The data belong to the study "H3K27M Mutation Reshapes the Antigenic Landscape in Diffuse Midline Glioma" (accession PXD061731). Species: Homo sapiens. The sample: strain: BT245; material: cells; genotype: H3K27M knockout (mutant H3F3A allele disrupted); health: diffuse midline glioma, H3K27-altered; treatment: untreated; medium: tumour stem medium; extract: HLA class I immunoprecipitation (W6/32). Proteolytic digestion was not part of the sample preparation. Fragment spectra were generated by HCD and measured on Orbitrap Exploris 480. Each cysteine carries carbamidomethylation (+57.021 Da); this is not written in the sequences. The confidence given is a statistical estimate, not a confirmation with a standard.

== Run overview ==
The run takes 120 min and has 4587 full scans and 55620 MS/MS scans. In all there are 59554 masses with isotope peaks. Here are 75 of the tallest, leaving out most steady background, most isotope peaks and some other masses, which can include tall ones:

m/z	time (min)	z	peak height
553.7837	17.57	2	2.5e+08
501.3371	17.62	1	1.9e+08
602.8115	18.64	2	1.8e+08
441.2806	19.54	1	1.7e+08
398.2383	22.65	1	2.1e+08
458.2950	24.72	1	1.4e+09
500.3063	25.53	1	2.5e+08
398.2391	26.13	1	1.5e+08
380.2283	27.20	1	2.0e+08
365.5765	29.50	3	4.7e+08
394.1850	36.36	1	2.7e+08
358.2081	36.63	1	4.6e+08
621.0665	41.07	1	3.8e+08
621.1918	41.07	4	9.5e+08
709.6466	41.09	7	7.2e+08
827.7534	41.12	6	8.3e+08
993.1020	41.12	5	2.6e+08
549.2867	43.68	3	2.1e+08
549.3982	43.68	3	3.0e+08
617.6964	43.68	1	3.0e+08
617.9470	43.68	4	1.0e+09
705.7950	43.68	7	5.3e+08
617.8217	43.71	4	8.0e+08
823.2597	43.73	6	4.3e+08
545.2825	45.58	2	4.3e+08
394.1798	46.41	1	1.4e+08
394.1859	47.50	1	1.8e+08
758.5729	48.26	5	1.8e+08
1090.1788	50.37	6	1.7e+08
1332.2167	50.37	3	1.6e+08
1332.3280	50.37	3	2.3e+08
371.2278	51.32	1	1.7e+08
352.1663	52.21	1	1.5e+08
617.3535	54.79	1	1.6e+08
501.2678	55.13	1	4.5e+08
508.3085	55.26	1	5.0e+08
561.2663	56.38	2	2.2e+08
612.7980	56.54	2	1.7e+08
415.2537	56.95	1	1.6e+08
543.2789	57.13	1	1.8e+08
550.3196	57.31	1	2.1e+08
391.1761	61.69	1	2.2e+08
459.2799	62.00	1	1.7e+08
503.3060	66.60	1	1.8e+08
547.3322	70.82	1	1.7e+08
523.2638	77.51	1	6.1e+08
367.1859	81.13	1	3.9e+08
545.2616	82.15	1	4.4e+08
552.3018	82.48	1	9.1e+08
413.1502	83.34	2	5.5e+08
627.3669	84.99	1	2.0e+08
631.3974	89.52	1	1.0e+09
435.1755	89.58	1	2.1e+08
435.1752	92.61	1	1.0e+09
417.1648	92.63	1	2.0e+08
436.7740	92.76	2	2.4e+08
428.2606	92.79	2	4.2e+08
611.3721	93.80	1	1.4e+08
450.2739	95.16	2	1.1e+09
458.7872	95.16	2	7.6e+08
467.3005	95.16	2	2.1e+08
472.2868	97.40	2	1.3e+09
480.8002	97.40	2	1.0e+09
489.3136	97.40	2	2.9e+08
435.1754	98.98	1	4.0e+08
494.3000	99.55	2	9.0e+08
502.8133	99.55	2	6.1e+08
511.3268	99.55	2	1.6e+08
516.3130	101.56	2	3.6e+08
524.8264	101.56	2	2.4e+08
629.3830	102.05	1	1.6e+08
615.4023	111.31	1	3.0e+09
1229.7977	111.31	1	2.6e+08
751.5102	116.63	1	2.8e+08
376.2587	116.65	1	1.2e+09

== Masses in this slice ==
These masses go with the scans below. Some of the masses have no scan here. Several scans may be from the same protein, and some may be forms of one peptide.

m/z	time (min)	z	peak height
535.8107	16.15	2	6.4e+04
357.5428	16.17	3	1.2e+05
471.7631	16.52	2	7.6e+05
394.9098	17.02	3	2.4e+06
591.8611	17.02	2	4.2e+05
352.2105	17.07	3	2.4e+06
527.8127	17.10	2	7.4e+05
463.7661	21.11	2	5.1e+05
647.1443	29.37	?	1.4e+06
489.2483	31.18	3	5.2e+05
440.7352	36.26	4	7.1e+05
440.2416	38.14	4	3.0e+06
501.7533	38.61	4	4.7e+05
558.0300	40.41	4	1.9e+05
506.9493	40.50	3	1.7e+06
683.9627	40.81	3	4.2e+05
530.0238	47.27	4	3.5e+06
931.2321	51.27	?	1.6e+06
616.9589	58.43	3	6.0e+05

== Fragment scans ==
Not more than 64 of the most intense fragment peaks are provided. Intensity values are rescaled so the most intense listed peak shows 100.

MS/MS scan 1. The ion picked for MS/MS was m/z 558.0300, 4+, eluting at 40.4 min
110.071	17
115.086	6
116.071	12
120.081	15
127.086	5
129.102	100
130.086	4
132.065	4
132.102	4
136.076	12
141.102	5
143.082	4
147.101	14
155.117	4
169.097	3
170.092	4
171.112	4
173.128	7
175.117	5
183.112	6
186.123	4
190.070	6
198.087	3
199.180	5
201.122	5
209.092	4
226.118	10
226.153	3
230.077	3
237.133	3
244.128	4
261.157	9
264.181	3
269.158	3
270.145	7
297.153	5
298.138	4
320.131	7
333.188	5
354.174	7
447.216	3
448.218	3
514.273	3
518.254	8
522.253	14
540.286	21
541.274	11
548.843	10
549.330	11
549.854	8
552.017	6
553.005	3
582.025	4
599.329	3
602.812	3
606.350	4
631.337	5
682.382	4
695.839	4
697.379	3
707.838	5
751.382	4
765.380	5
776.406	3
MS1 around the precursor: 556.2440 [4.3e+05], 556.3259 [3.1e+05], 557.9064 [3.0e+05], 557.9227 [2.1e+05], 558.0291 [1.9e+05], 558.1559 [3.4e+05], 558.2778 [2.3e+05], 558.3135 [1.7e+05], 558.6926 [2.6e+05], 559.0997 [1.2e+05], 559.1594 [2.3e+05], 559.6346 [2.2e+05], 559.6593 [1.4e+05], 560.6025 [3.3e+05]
What it could be: no reliable match

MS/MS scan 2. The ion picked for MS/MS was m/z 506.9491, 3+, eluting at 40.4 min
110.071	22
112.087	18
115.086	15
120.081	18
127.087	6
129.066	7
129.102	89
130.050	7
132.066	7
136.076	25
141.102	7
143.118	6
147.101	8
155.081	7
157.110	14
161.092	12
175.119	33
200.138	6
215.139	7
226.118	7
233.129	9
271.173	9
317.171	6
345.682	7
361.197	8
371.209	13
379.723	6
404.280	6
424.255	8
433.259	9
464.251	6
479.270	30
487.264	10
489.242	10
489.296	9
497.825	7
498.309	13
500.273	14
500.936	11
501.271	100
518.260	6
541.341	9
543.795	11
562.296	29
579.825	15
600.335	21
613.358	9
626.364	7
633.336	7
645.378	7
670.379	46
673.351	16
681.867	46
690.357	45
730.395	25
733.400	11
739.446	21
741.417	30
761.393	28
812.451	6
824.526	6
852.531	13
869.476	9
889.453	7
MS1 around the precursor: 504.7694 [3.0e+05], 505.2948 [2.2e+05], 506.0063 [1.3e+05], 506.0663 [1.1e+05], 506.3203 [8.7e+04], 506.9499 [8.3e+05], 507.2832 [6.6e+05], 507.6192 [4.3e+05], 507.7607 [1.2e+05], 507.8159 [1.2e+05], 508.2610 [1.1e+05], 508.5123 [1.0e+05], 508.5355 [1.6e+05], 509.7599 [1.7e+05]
What it could be:
1) RYLEAGAAGLRWR, secure
Source protein: Hsp70-binding protein 1 (HSPBP1, Q9NZL4)
Ions assigned:
112.09	immonium R-NH3
129.07	internal AG
136.08	immonium Y
157.11	y1-H2O
175.12	y1
317.17	b5^2+
345.68	b6^2+
361.20	y2
371.21	y6-NH3^2+
379.72	y6^2+
433.26	b3
479.27	y9^2+
500.27	y3-NH3
501.27	precursor-NH3^3+
543.80	y10^2+
562.30	b4
579.83	b11^2+
600.34	y11^2+
613.36	y4-NH3
633.34	b5
670.38	y5-NH3
673.35	y12-NH3^2+
681.87	y12^2+
690.36	b6
733.40	a7
741.42	y6-NH3
761.39	b7
812.45	y7-NH3
869.48	y8-NH3
889.45	b9

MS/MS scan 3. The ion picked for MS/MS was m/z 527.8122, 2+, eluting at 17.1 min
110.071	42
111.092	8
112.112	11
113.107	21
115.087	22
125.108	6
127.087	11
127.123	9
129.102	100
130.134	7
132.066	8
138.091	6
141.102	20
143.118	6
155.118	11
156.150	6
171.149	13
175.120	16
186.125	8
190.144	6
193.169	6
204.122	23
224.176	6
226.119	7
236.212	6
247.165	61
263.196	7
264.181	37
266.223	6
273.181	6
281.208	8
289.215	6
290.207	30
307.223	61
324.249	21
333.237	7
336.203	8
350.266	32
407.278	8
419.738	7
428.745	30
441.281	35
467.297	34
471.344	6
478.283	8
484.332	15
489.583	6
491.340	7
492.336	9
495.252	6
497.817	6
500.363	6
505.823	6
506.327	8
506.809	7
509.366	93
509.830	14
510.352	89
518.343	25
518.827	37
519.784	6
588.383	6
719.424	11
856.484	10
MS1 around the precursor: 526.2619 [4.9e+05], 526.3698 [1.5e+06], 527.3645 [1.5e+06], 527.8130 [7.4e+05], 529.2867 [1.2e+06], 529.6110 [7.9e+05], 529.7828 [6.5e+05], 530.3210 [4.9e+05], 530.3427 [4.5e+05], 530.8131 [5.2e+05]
What it could be:
1) VVHMKQKGK, probable
Source protein: Protein S100-A10 (S100A10, P60903)
Ions assigned:
110.07	immonium H
129.10	y1-H2O
171.15	a2
186.13	y2-H2O
336.20	b3
428.75	y7^2+
478.28	y8^2+
588.38	y5
719.42	y6
856.48	y7

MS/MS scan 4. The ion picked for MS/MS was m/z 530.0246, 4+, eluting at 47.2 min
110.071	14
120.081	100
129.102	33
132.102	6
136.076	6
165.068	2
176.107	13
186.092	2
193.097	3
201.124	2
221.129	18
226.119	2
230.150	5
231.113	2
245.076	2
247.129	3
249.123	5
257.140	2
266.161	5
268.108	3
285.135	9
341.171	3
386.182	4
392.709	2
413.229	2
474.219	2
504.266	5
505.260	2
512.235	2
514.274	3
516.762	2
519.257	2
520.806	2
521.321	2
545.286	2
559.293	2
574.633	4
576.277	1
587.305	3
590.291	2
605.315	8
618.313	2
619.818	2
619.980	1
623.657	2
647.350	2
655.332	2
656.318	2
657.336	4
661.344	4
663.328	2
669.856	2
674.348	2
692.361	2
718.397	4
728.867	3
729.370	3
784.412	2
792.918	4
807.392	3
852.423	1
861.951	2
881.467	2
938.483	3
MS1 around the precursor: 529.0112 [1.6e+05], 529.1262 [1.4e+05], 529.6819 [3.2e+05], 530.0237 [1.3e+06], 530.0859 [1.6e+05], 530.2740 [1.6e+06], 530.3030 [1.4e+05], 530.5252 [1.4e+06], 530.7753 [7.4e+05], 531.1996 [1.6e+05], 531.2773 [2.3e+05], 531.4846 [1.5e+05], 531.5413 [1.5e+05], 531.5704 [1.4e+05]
What it could be:
1) FTFHKFAGDKGYLTKEDL, secure
Source protein: Protein S100-A10 (S100A10, P60903)
Ions assigned:
110.07	immonium H
120.08	immonium F
132.10	y1
136.08	immonium Y
221.13	a2
230.15	internal TK
231.11	b2-H2O
245.08	internal ED
247.13	y2
249.12	b2
257.14	internal FH-CO
266.16	internal HK
285.14	internal FH
386.18	internal TFH
413.23	internal FHK
474.22	internal TKED
504.27	y4
514.27	internal TFHK
574.63	y15^3+
587.31	y5-H2O
605.32	y5
619.82	y11^2+
623.66	y16^3+
655.33	y12^2+
657.34	y17^3+
661.34	b5
718.40	y6
728.87	y13^2+
729.37	y13^2+ iso1
784.41	y14-NH3^2+
792.92	y14^2+
881.47	y7
938.48	y8

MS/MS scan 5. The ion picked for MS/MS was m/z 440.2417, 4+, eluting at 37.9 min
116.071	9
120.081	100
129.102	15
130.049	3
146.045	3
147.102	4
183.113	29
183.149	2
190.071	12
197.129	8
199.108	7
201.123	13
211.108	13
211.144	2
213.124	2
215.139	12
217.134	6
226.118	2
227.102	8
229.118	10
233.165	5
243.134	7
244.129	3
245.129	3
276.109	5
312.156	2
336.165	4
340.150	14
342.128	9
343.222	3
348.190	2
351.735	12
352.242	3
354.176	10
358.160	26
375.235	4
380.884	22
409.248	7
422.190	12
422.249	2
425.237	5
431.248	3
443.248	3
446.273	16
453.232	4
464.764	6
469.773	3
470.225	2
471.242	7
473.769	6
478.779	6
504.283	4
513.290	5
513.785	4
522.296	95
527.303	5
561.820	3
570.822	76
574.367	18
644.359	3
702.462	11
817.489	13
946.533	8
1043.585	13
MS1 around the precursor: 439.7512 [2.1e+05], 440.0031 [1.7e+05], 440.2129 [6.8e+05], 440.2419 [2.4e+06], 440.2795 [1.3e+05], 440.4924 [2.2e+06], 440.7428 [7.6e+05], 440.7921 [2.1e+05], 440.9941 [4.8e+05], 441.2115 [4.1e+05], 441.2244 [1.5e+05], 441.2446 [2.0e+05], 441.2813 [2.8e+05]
What it could be: no peptide assigned
Some peaks fit a peptide that may have been co-isolated: EVEIFPPEDKKAIRS (4+), giving b2 229.12, b3 358.16, y3 375.24, y4 446.27, b4 471.24, y5 574.37, y6 702.46, y7 817.49, y8 946.53, y9 1043.59

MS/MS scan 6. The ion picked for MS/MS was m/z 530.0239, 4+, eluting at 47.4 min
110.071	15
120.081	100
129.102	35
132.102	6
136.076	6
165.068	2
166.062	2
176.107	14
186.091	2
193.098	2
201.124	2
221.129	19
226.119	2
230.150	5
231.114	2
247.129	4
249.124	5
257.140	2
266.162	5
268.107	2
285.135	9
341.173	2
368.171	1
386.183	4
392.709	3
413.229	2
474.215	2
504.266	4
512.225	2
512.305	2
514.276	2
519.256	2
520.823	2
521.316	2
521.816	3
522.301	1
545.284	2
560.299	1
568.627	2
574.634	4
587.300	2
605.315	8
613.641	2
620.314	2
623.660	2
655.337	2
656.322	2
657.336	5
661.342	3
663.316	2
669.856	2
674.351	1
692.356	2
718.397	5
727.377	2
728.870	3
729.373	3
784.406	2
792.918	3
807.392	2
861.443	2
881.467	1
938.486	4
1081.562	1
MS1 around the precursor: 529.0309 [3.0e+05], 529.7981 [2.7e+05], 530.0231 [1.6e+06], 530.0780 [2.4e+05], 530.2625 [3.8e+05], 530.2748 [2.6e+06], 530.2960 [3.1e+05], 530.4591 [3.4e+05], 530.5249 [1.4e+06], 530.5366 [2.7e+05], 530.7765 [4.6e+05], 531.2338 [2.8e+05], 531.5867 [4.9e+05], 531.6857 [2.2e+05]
The same precursor as scan 4 and at about the same time. Shared peaks include scan 4's y7, y8, y12^2+, y13^2+, y14^2+, y15^3+, y16^3+ and y17^3+.
What it could be:
1) FTFHKFAGDKGYLTKEDL, secure
Source protein: Protein S100-A10 (S100A10, P60903)
Ions assigned:
110.07	immonium H
120.08	immonium F
132.10	y1
136.08	immonium Y
221.13	a2
230.15	internal TK
231.11	b2-H2O
247.13	y2
249.12	b2
257.14	internal FH-CO
266.16	internal HK
285.14	internal FH
368.17	internal TFH-H2O
386.18	internal TFH
413.23	internal FHK
504.27	y4
514.28	internal TFHK
560.30	internal FHKF
574.63	y15^3+
587.30	y5-H2O
605.32	y5
623.66	y16^3+
655.34	y12^2+
657.34	y17^3+
661.34	b5
718.40	y6
728.87	y13^2+
729.37	y13^2+ iso1
784.41	y14-NH3^2+
792.92	y14^2+
861.44	y15^2+
881.47	y7
938.49	y8

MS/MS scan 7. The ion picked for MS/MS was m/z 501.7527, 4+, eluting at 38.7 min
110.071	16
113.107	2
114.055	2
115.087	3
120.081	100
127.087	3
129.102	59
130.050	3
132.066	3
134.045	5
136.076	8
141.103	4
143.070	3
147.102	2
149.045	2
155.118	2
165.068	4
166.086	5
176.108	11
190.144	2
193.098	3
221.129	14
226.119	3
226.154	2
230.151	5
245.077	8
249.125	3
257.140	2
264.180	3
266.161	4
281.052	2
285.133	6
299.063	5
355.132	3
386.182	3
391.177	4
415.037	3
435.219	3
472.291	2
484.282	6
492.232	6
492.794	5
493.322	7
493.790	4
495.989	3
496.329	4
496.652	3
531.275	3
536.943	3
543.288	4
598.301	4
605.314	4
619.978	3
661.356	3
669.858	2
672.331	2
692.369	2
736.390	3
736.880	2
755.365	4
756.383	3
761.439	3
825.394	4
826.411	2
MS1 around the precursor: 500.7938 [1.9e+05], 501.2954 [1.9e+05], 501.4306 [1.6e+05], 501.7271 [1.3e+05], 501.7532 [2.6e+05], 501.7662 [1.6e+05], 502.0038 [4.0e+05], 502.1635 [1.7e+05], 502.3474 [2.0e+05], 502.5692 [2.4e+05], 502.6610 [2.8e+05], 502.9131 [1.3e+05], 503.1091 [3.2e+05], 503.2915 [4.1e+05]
Relative to scan 6, this peptide measures about 113.08 Da lighter. Recurring here: that scan's b2 and b5. Moved by the same mass: that scan's y2 to 134.05 (y1 here), y4 to 391.18 (y3 here), y5 to 492.23 (y4 here), y6 to 605.31 (y5 here), y8 to 825.39 (y7 here).
What it could be:
1) FTFHKFAGDKGYLTKED, secure
Source protein: Protein S100-A10 (S100A10, P60903)
Ions assigned:
110.07	immonium H
120.08	immonium F
134.05	y1
136.08	immonium Y
221.13	a2
230.15	internal TK
245.08	y2-H2O
249.13	b2
257.14	internal FH-CO
266.16	internal HK
285.13	internal FH
386.18	internal TFH
391.18	y3
492.23	y4
536.94	y14^3+
605.31	y5
661.36	b5
672.33	y12^2+
825.39	y7

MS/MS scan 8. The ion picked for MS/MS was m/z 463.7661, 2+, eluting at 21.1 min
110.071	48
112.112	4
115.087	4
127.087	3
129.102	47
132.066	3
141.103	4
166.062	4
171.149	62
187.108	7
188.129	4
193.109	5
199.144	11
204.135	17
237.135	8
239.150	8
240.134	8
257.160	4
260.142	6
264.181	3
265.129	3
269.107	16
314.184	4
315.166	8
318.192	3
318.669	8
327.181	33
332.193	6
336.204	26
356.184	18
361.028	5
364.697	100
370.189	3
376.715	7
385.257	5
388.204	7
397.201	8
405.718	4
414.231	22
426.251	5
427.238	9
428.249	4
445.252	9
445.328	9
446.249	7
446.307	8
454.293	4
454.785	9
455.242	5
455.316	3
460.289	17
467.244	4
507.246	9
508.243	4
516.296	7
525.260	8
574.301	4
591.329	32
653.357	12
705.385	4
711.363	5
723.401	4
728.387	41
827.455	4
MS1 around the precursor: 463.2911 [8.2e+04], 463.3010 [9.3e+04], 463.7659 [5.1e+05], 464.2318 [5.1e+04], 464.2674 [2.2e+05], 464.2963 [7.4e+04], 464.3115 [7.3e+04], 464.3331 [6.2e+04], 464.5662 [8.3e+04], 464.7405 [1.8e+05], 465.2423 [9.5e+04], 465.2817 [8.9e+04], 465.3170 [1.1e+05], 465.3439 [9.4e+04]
Against scan 3, the neutral mass is about 128.09 Da lighter. Recurring here: that scan's b3. Shifted by that mass, divided by the ion's charge: that scan's y5 to 460.29 (y4 here), y6 to 591.33 (y5 here), y7 to 728.39 (y6 here), y7^2+ to 364.70 (y6^2+ here), y8^2+ to 414.23 (y7^2+ here).
What it could be:
1) VVHMKQKG, secure
Source protein: Protein S100-A10 (S100A10, P60903)
Ions assigned:
110.07	immonium H
171.15	a2
187.11	y2-NH3
199.14	b2
204.14	y2
237.14	internal VH
257.16	internal KQ
260.14	internal MK
269.11	internal HM
314.18	y3-H2O
315.17	y3-NH3
318.19	b3-H2O
332.19	y3
336.20	b3
356.18	y6-NH3^2+
364.70	y6^2+
385.26	internal KQK
388.20	internal MKQ
397.20	internal HMK
405.72	y7-NH3^2+
414.23	y7^2+
426.25	b7^2+
460.29	y4
467.24	b4
516.30	internal MKQK
525.26	internal HMKQ
574.30	y5-NH3
591.33	y5
705.39	b6-H2O
711.36	y6-NH3
723.40	b6
728.39	y6
827.46	y7

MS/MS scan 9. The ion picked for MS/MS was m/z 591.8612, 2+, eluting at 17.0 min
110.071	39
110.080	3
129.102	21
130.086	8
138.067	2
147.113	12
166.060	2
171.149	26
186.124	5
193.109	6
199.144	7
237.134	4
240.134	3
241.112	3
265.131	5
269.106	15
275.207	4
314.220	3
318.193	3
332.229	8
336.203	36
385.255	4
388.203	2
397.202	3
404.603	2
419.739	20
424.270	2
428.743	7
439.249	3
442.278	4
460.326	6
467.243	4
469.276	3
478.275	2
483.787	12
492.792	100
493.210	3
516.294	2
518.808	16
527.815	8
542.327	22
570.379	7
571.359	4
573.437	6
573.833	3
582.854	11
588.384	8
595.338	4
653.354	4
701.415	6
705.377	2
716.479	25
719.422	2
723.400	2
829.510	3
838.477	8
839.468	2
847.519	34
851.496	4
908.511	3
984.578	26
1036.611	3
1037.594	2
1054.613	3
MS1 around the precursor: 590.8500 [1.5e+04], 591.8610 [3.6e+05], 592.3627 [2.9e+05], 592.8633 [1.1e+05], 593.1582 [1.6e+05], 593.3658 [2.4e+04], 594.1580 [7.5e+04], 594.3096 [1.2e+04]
Against scan 3, this peptide measures about 128.10 Da heavier. Recurring here: that scan's b3. Shifted by that mass, divided by the ion's charge: that scan's y5 to 716.48 (y6 here), y6 to 847.52 (y7 here), y7 to 984.58 (y8 here), y7^2+ to 492.79 (y8^2+ here), y8^2+ to 542.33 (y9^2+ here).
What it could be:
1) VVHMKQKGKK, secure
Source protein: Protein S100-A10 (S100A10, P60903)
Ions assigned:
110.07	immonium H
129.10	y1-H2O
130.09	y1-NH3
147.11	y1
171.15	a2
186.12	internal KG
199.14	b2
237.13	internal VH
241.11	internal HM-CO
269.11	internal HM
275.21	y2
314.22	y3-H2O
318.19	b3-H2O
332.23	y3
336.20	b3
385.26	internal KQK
388.20	internal MKQ
397.20	internal HMK
439.25	a4
442.28	internal KQKG
460.33	y4
467.24	b4
492.79	y8^2+
516.29	internal MKQK
518.81	b9^2+
542.33	y9^2+
571.36	y5-NH3
582.85	precursor-H2O^2+
588.38	y5
595.34	b5
716.48	y6
723.40	b6
847.52	y7
851.50	b7
908.51	b8
984.58	y8
1036.61	b9

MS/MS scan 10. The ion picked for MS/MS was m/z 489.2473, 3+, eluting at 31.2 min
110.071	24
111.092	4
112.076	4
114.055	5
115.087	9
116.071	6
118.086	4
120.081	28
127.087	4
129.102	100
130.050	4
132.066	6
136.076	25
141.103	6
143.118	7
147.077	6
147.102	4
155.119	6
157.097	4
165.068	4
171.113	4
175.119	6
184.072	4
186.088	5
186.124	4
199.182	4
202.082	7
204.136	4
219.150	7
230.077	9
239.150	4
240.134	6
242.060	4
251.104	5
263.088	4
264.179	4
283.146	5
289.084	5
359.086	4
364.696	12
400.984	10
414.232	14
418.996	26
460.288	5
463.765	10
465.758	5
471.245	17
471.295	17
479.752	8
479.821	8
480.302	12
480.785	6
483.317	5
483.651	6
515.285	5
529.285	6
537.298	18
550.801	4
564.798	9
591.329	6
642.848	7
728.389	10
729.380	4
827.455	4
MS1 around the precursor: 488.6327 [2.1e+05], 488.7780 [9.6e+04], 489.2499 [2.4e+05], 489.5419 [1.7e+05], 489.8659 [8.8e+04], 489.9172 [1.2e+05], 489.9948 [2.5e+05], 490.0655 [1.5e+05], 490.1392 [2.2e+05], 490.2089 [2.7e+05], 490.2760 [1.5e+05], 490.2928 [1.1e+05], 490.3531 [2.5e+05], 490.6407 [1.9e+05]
Relative to scan 8, this peptide measures about 539.20 Da heavier. Recurring here: scan 8's y2, y4, y5, y6, y6^2+, y7 and y7^2+.
What it could be:
1) NDYFVVHMKQKG, secure
Source protein: Protein S100-A10 (S100A10, P60903)
Ions assigned:
110.07	immonium H
120.08	immonium F
136.08	immonium Y
186.12	y2-H2O
202.08	a2
204.14	y2
230.08	b2
364.70	y6^2+
414.23	y7^2+
460.29	y4
463.77	y8^2+
537.30	y9^2+
591.33	y5
728.39	y6
827.46	y7

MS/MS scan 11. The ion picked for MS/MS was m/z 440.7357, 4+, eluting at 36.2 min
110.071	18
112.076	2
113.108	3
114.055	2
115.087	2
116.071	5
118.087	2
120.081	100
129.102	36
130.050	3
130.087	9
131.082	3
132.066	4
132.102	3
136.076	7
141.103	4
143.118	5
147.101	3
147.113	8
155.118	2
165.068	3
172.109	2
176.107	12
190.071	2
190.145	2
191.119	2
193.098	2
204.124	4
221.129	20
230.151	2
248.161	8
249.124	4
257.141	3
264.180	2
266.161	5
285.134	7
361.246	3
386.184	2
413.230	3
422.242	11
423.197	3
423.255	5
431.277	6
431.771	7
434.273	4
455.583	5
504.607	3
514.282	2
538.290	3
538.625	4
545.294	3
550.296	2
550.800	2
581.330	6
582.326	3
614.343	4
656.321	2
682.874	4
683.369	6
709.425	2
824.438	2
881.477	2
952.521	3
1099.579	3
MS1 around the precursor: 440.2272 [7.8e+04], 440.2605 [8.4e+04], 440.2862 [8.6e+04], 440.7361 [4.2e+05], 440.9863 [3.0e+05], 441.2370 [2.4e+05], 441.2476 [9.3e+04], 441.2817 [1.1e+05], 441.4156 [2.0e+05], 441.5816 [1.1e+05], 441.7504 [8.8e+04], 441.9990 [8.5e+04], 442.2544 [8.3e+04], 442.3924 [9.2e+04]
Against scan 7, this peptide measures about 244.07 Da lighter. Shared peaks include that scan's b2. Shifted by that mass, divided by the ion's charge: scan 7's y3 to 147.11 (y1 here), y4 to 248.16 (y2 here), y5 to 361.25 (y3 here), y7 to 581.33 (y5 here), y12^2+ to 550.30 (y10^2+ here).
What it could be:
1) FTFHKFAGDKGYLTK, secure
Source protein: Protein S100-A10 (S100A10, P60903)
Ions assigned:
110.07	immonium H
116.07	y2-NH3^2+
120.08	immonium F
129.10	y1-H2O
130.09	y1-NH3
136.08	immonium Y
147.11	y1
221.13	a2
230.15	y2-H2O
248.16	y2
249.12	b2
257.14	internal FH-CO
266.16	internal HK
285.13	internal FH
361.25	y3
386.18	internal TFH
413.23	internal FHK
455.58	y12^3+
504.61	y13^3+
514.28	internal TFHK
538.29	y14^3+
538.63	y14^3+ iso1
550.30	y10^2+
550.80	y10^2+ iso1
581.33	y5
614.34	y11^2+
682.87	y12^2+
683.37	y12^2+ iso1
709.43	y6
881.48	y8
952.52	y9
1099.58	y10

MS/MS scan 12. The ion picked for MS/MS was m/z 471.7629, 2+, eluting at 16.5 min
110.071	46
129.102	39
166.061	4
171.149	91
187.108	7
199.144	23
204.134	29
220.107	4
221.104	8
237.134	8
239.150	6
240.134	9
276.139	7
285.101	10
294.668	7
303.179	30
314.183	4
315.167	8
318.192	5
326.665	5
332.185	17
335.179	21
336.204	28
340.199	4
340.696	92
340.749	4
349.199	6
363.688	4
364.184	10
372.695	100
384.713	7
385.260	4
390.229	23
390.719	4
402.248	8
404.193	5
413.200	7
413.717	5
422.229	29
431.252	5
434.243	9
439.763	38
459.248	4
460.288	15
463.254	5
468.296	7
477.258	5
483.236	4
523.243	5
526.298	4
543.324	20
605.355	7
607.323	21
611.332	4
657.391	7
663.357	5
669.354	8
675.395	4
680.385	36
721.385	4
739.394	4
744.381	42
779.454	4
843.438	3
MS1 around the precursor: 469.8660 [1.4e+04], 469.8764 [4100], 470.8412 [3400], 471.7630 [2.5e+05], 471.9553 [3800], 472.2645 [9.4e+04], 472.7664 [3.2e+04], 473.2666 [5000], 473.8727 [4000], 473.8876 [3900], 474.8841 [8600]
Relative to scan 8, the neutral mass is about 15.99 Da heavier. Shared peaks include scan 8's b2, b3, y2 and y4. Moved by the same mass, divided by the ion's charge: that scan's b4 to 483.24, b6 to 739.39, b7^2+ to 434.24, y5 to 607.32, y6 to 744.38.
What it could be:
1) VVHM[Oxidation]KQKG, secure
Source protein: Protein S100-A10 (S100A10, P60903)
Ions assigned:
110.07	immonium H
171.15	a2
187.11	y2-NH3
199.14	b2
204.13	y2
237.13	internal VH
276.14	internal M[Oxidation]K
285.10	internal HM[Oxidation]
314.18	y3-H2O
315.17	y3-NH3
318.19	b3-H2O
336.20	b3
340.70	y6-CH4SO^2+
364.18	y6-NH3^2+
372.70	y6^2+
390.23	y7-CH4SO^2+
404.19	internal M[Oxidation]KQ
413.72	y7-NH3^2+
422.23	y7^2+
434.24	b7^2+
439.76	precursor-CH4SO^2+
460.29	y4
463.25	precursor-NH3^2+
483.24	b4
543.32	y5-CH4SO
607.32	y5
611.33	b5
675.40	b6-CH4SO
680.39	y6-CH4SO
721.39	b6-H2O
739.39	b6
744.38	y6
779.45	y7-CH4SO

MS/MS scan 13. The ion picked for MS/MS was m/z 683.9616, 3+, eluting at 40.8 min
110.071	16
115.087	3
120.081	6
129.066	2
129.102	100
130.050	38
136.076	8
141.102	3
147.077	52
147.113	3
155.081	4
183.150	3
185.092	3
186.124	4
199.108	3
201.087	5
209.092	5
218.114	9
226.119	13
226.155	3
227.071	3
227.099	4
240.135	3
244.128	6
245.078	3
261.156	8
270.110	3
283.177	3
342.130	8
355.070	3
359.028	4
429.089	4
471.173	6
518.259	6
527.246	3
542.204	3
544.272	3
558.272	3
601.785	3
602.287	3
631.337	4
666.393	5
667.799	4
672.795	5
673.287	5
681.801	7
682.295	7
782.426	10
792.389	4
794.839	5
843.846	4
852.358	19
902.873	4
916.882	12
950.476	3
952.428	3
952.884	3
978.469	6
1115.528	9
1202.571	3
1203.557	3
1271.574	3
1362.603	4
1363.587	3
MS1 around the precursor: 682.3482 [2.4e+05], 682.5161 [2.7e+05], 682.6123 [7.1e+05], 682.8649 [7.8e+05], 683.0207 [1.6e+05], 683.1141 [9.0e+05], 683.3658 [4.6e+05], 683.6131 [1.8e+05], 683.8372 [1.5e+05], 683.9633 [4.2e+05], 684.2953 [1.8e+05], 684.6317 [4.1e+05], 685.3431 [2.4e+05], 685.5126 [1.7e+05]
What it could be:
1) YEERLTWHSCPEDEAQ, secure
Source protein: Chromobox protein homolog 3 (CBX3, Q13185)
Ions assigned:
110.07	immonium H
129.07	y1-H2O
130.05	y1-NH3
136.08	immonium Y
147.08	y1
201.09	y2-NH3
218.11	y2
245.08	internal ED
342.13	internal PED
471.17	internal PEDE
558.27	b8^2+
601.79	b9^2+
602.29	b9^2+ iso1
672.80	b10-H2O^2+
673.29	b10-NH3^2+
681.80	b10^2+
792.39	b6
794.84	b12^2+
843.85	b13-NH3^2+
852.36	b13^2+
916.88	b14^2+
950.48	a7
978.47	b7
1115.53	b8
1202.57	b9
1362.60	b10

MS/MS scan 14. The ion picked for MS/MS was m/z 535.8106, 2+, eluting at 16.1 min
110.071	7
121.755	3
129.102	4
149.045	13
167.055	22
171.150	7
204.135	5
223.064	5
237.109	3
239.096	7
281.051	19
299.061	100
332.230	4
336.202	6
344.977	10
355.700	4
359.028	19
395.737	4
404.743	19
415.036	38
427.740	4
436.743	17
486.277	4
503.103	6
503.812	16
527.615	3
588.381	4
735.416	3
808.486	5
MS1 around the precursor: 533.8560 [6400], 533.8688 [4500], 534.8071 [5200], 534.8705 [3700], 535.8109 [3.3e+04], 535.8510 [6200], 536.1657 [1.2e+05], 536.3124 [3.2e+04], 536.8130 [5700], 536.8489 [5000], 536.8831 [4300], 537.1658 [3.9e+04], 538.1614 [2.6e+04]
Compared with scan 3, the neutral mass is about 16.00 Da heavier. The peaks in common include that scan's b3 and y5. Shifted by that mass, divided by the ion's charge: that scan's y6 to 735.42, y7^2+ to 436.74, y8^2+ to 486.28.
What it could be:
1) VVHM[Oxidation]KQKGK, secure
Source protein: Protein S100-A10 (S100A10, P60903)
Ions assigned:
110.07	immonium H
129.10	y1-H2O
171.15	a2
204.14	y2
332.23	y3
336.20	b3
404.74	y7-CH4SO^2+
436.74	y7^2+
486.28	y8^2+
503.81	precursor-CH4SO^2+
588.38	y5
735.42	y6

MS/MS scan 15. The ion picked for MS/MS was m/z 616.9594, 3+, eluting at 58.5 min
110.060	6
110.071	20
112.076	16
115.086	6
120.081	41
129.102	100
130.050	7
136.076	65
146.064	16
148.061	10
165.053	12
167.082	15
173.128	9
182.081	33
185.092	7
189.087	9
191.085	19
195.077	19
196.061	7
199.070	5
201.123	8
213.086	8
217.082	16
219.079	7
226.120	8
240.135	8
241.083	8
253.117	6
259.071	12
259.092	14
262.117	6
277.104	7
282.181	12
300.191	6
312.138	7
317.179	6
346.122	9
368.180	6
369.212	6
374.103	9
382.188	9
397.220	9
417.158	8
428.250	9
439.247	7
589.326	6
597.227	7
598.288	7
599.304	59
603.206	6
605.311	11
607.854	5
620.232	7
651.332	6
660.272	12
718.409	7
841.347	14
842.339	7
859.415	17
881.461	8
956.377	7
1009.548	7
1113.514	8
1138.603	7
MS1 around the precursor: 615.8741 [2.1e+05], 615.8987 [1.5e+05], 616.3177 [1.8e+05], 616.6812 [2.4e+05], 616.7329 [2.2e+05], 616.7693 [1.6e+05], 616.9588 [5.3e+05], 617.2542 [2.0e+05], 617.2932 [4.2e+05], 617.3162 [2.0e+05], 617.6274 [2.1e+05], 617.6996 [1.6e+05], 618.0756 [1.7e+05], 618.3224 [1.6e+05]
What it could be:
1) MSEEAYEKYIKSIEE, secure
Source protein: Glycine cleavage system H protein, mitochondrial (GCSH, P23434)
Ions assigned:
130.05	y1-H2O
136.08	immonium Y
148.06	y1
191.09	a2
219.08	b2
259.09	y2-H2O
277.10	y2
346.12	internal SEE
605.31	y5
651.33	y10^2+
718.41	y6
859.42	y14^2+
881.46	y7
1009.55	y8
1138.60	y9

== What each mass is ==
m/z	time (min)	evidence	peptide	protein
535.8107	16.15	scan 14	VVHM[Oxidation]KQKGK	S100A10
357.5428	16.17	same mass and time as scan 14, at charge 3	VVHM[Oxidation]KQKGK	S100A10
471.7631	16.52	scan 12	VVHM[Oxidation]KQKG	S100A10
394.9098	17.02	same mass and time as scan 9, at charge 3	VVHMKQKGKK	S100A10
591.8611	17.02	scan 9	VVHMKQKGKK	S100A10
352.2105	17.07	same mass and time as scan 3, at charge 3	VVHMKQKGK	S100A10
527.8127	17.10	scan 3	VVHMKQKGK	S100A10
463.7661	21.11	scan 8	VVHMKQKG	S100A10
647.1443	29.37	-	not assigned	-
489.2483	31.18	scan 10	NDYFVVHMKQKG	S100A10
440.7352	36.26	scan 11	FTFHKFAGDKGYLTK	S100A10
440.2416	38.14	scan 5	not assigned	-
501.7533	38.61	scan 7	FTFHKFAGDKGYLTKED	S100A10
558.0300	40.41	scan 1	not assigned	-
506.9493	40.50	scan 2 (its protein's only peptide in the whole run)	RYLEAGAAGLRWR	HSPBP1 (rests on one peptide)
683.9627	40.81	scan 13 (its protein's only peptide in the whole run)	YEERLTWHSCPEDEAQ	CBX3 (rests on one peptide)
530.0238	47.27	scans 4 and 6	FTFHKFAGDKGYLTKEDL	S100A10
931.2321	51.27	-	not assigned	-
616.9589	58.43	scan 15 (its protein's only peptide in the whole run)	MSEEAYEKYIKSIEE	GCSH (rests on one peptide)

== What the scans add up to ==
- Scans 3, 4, 6, 7, 8, 9, 10, 11, 12 and 14: 7 peptides of Protein S100-A10 (S100A10, P60903). These scans cover residues 14-31 and 84-97 of its 97 residues.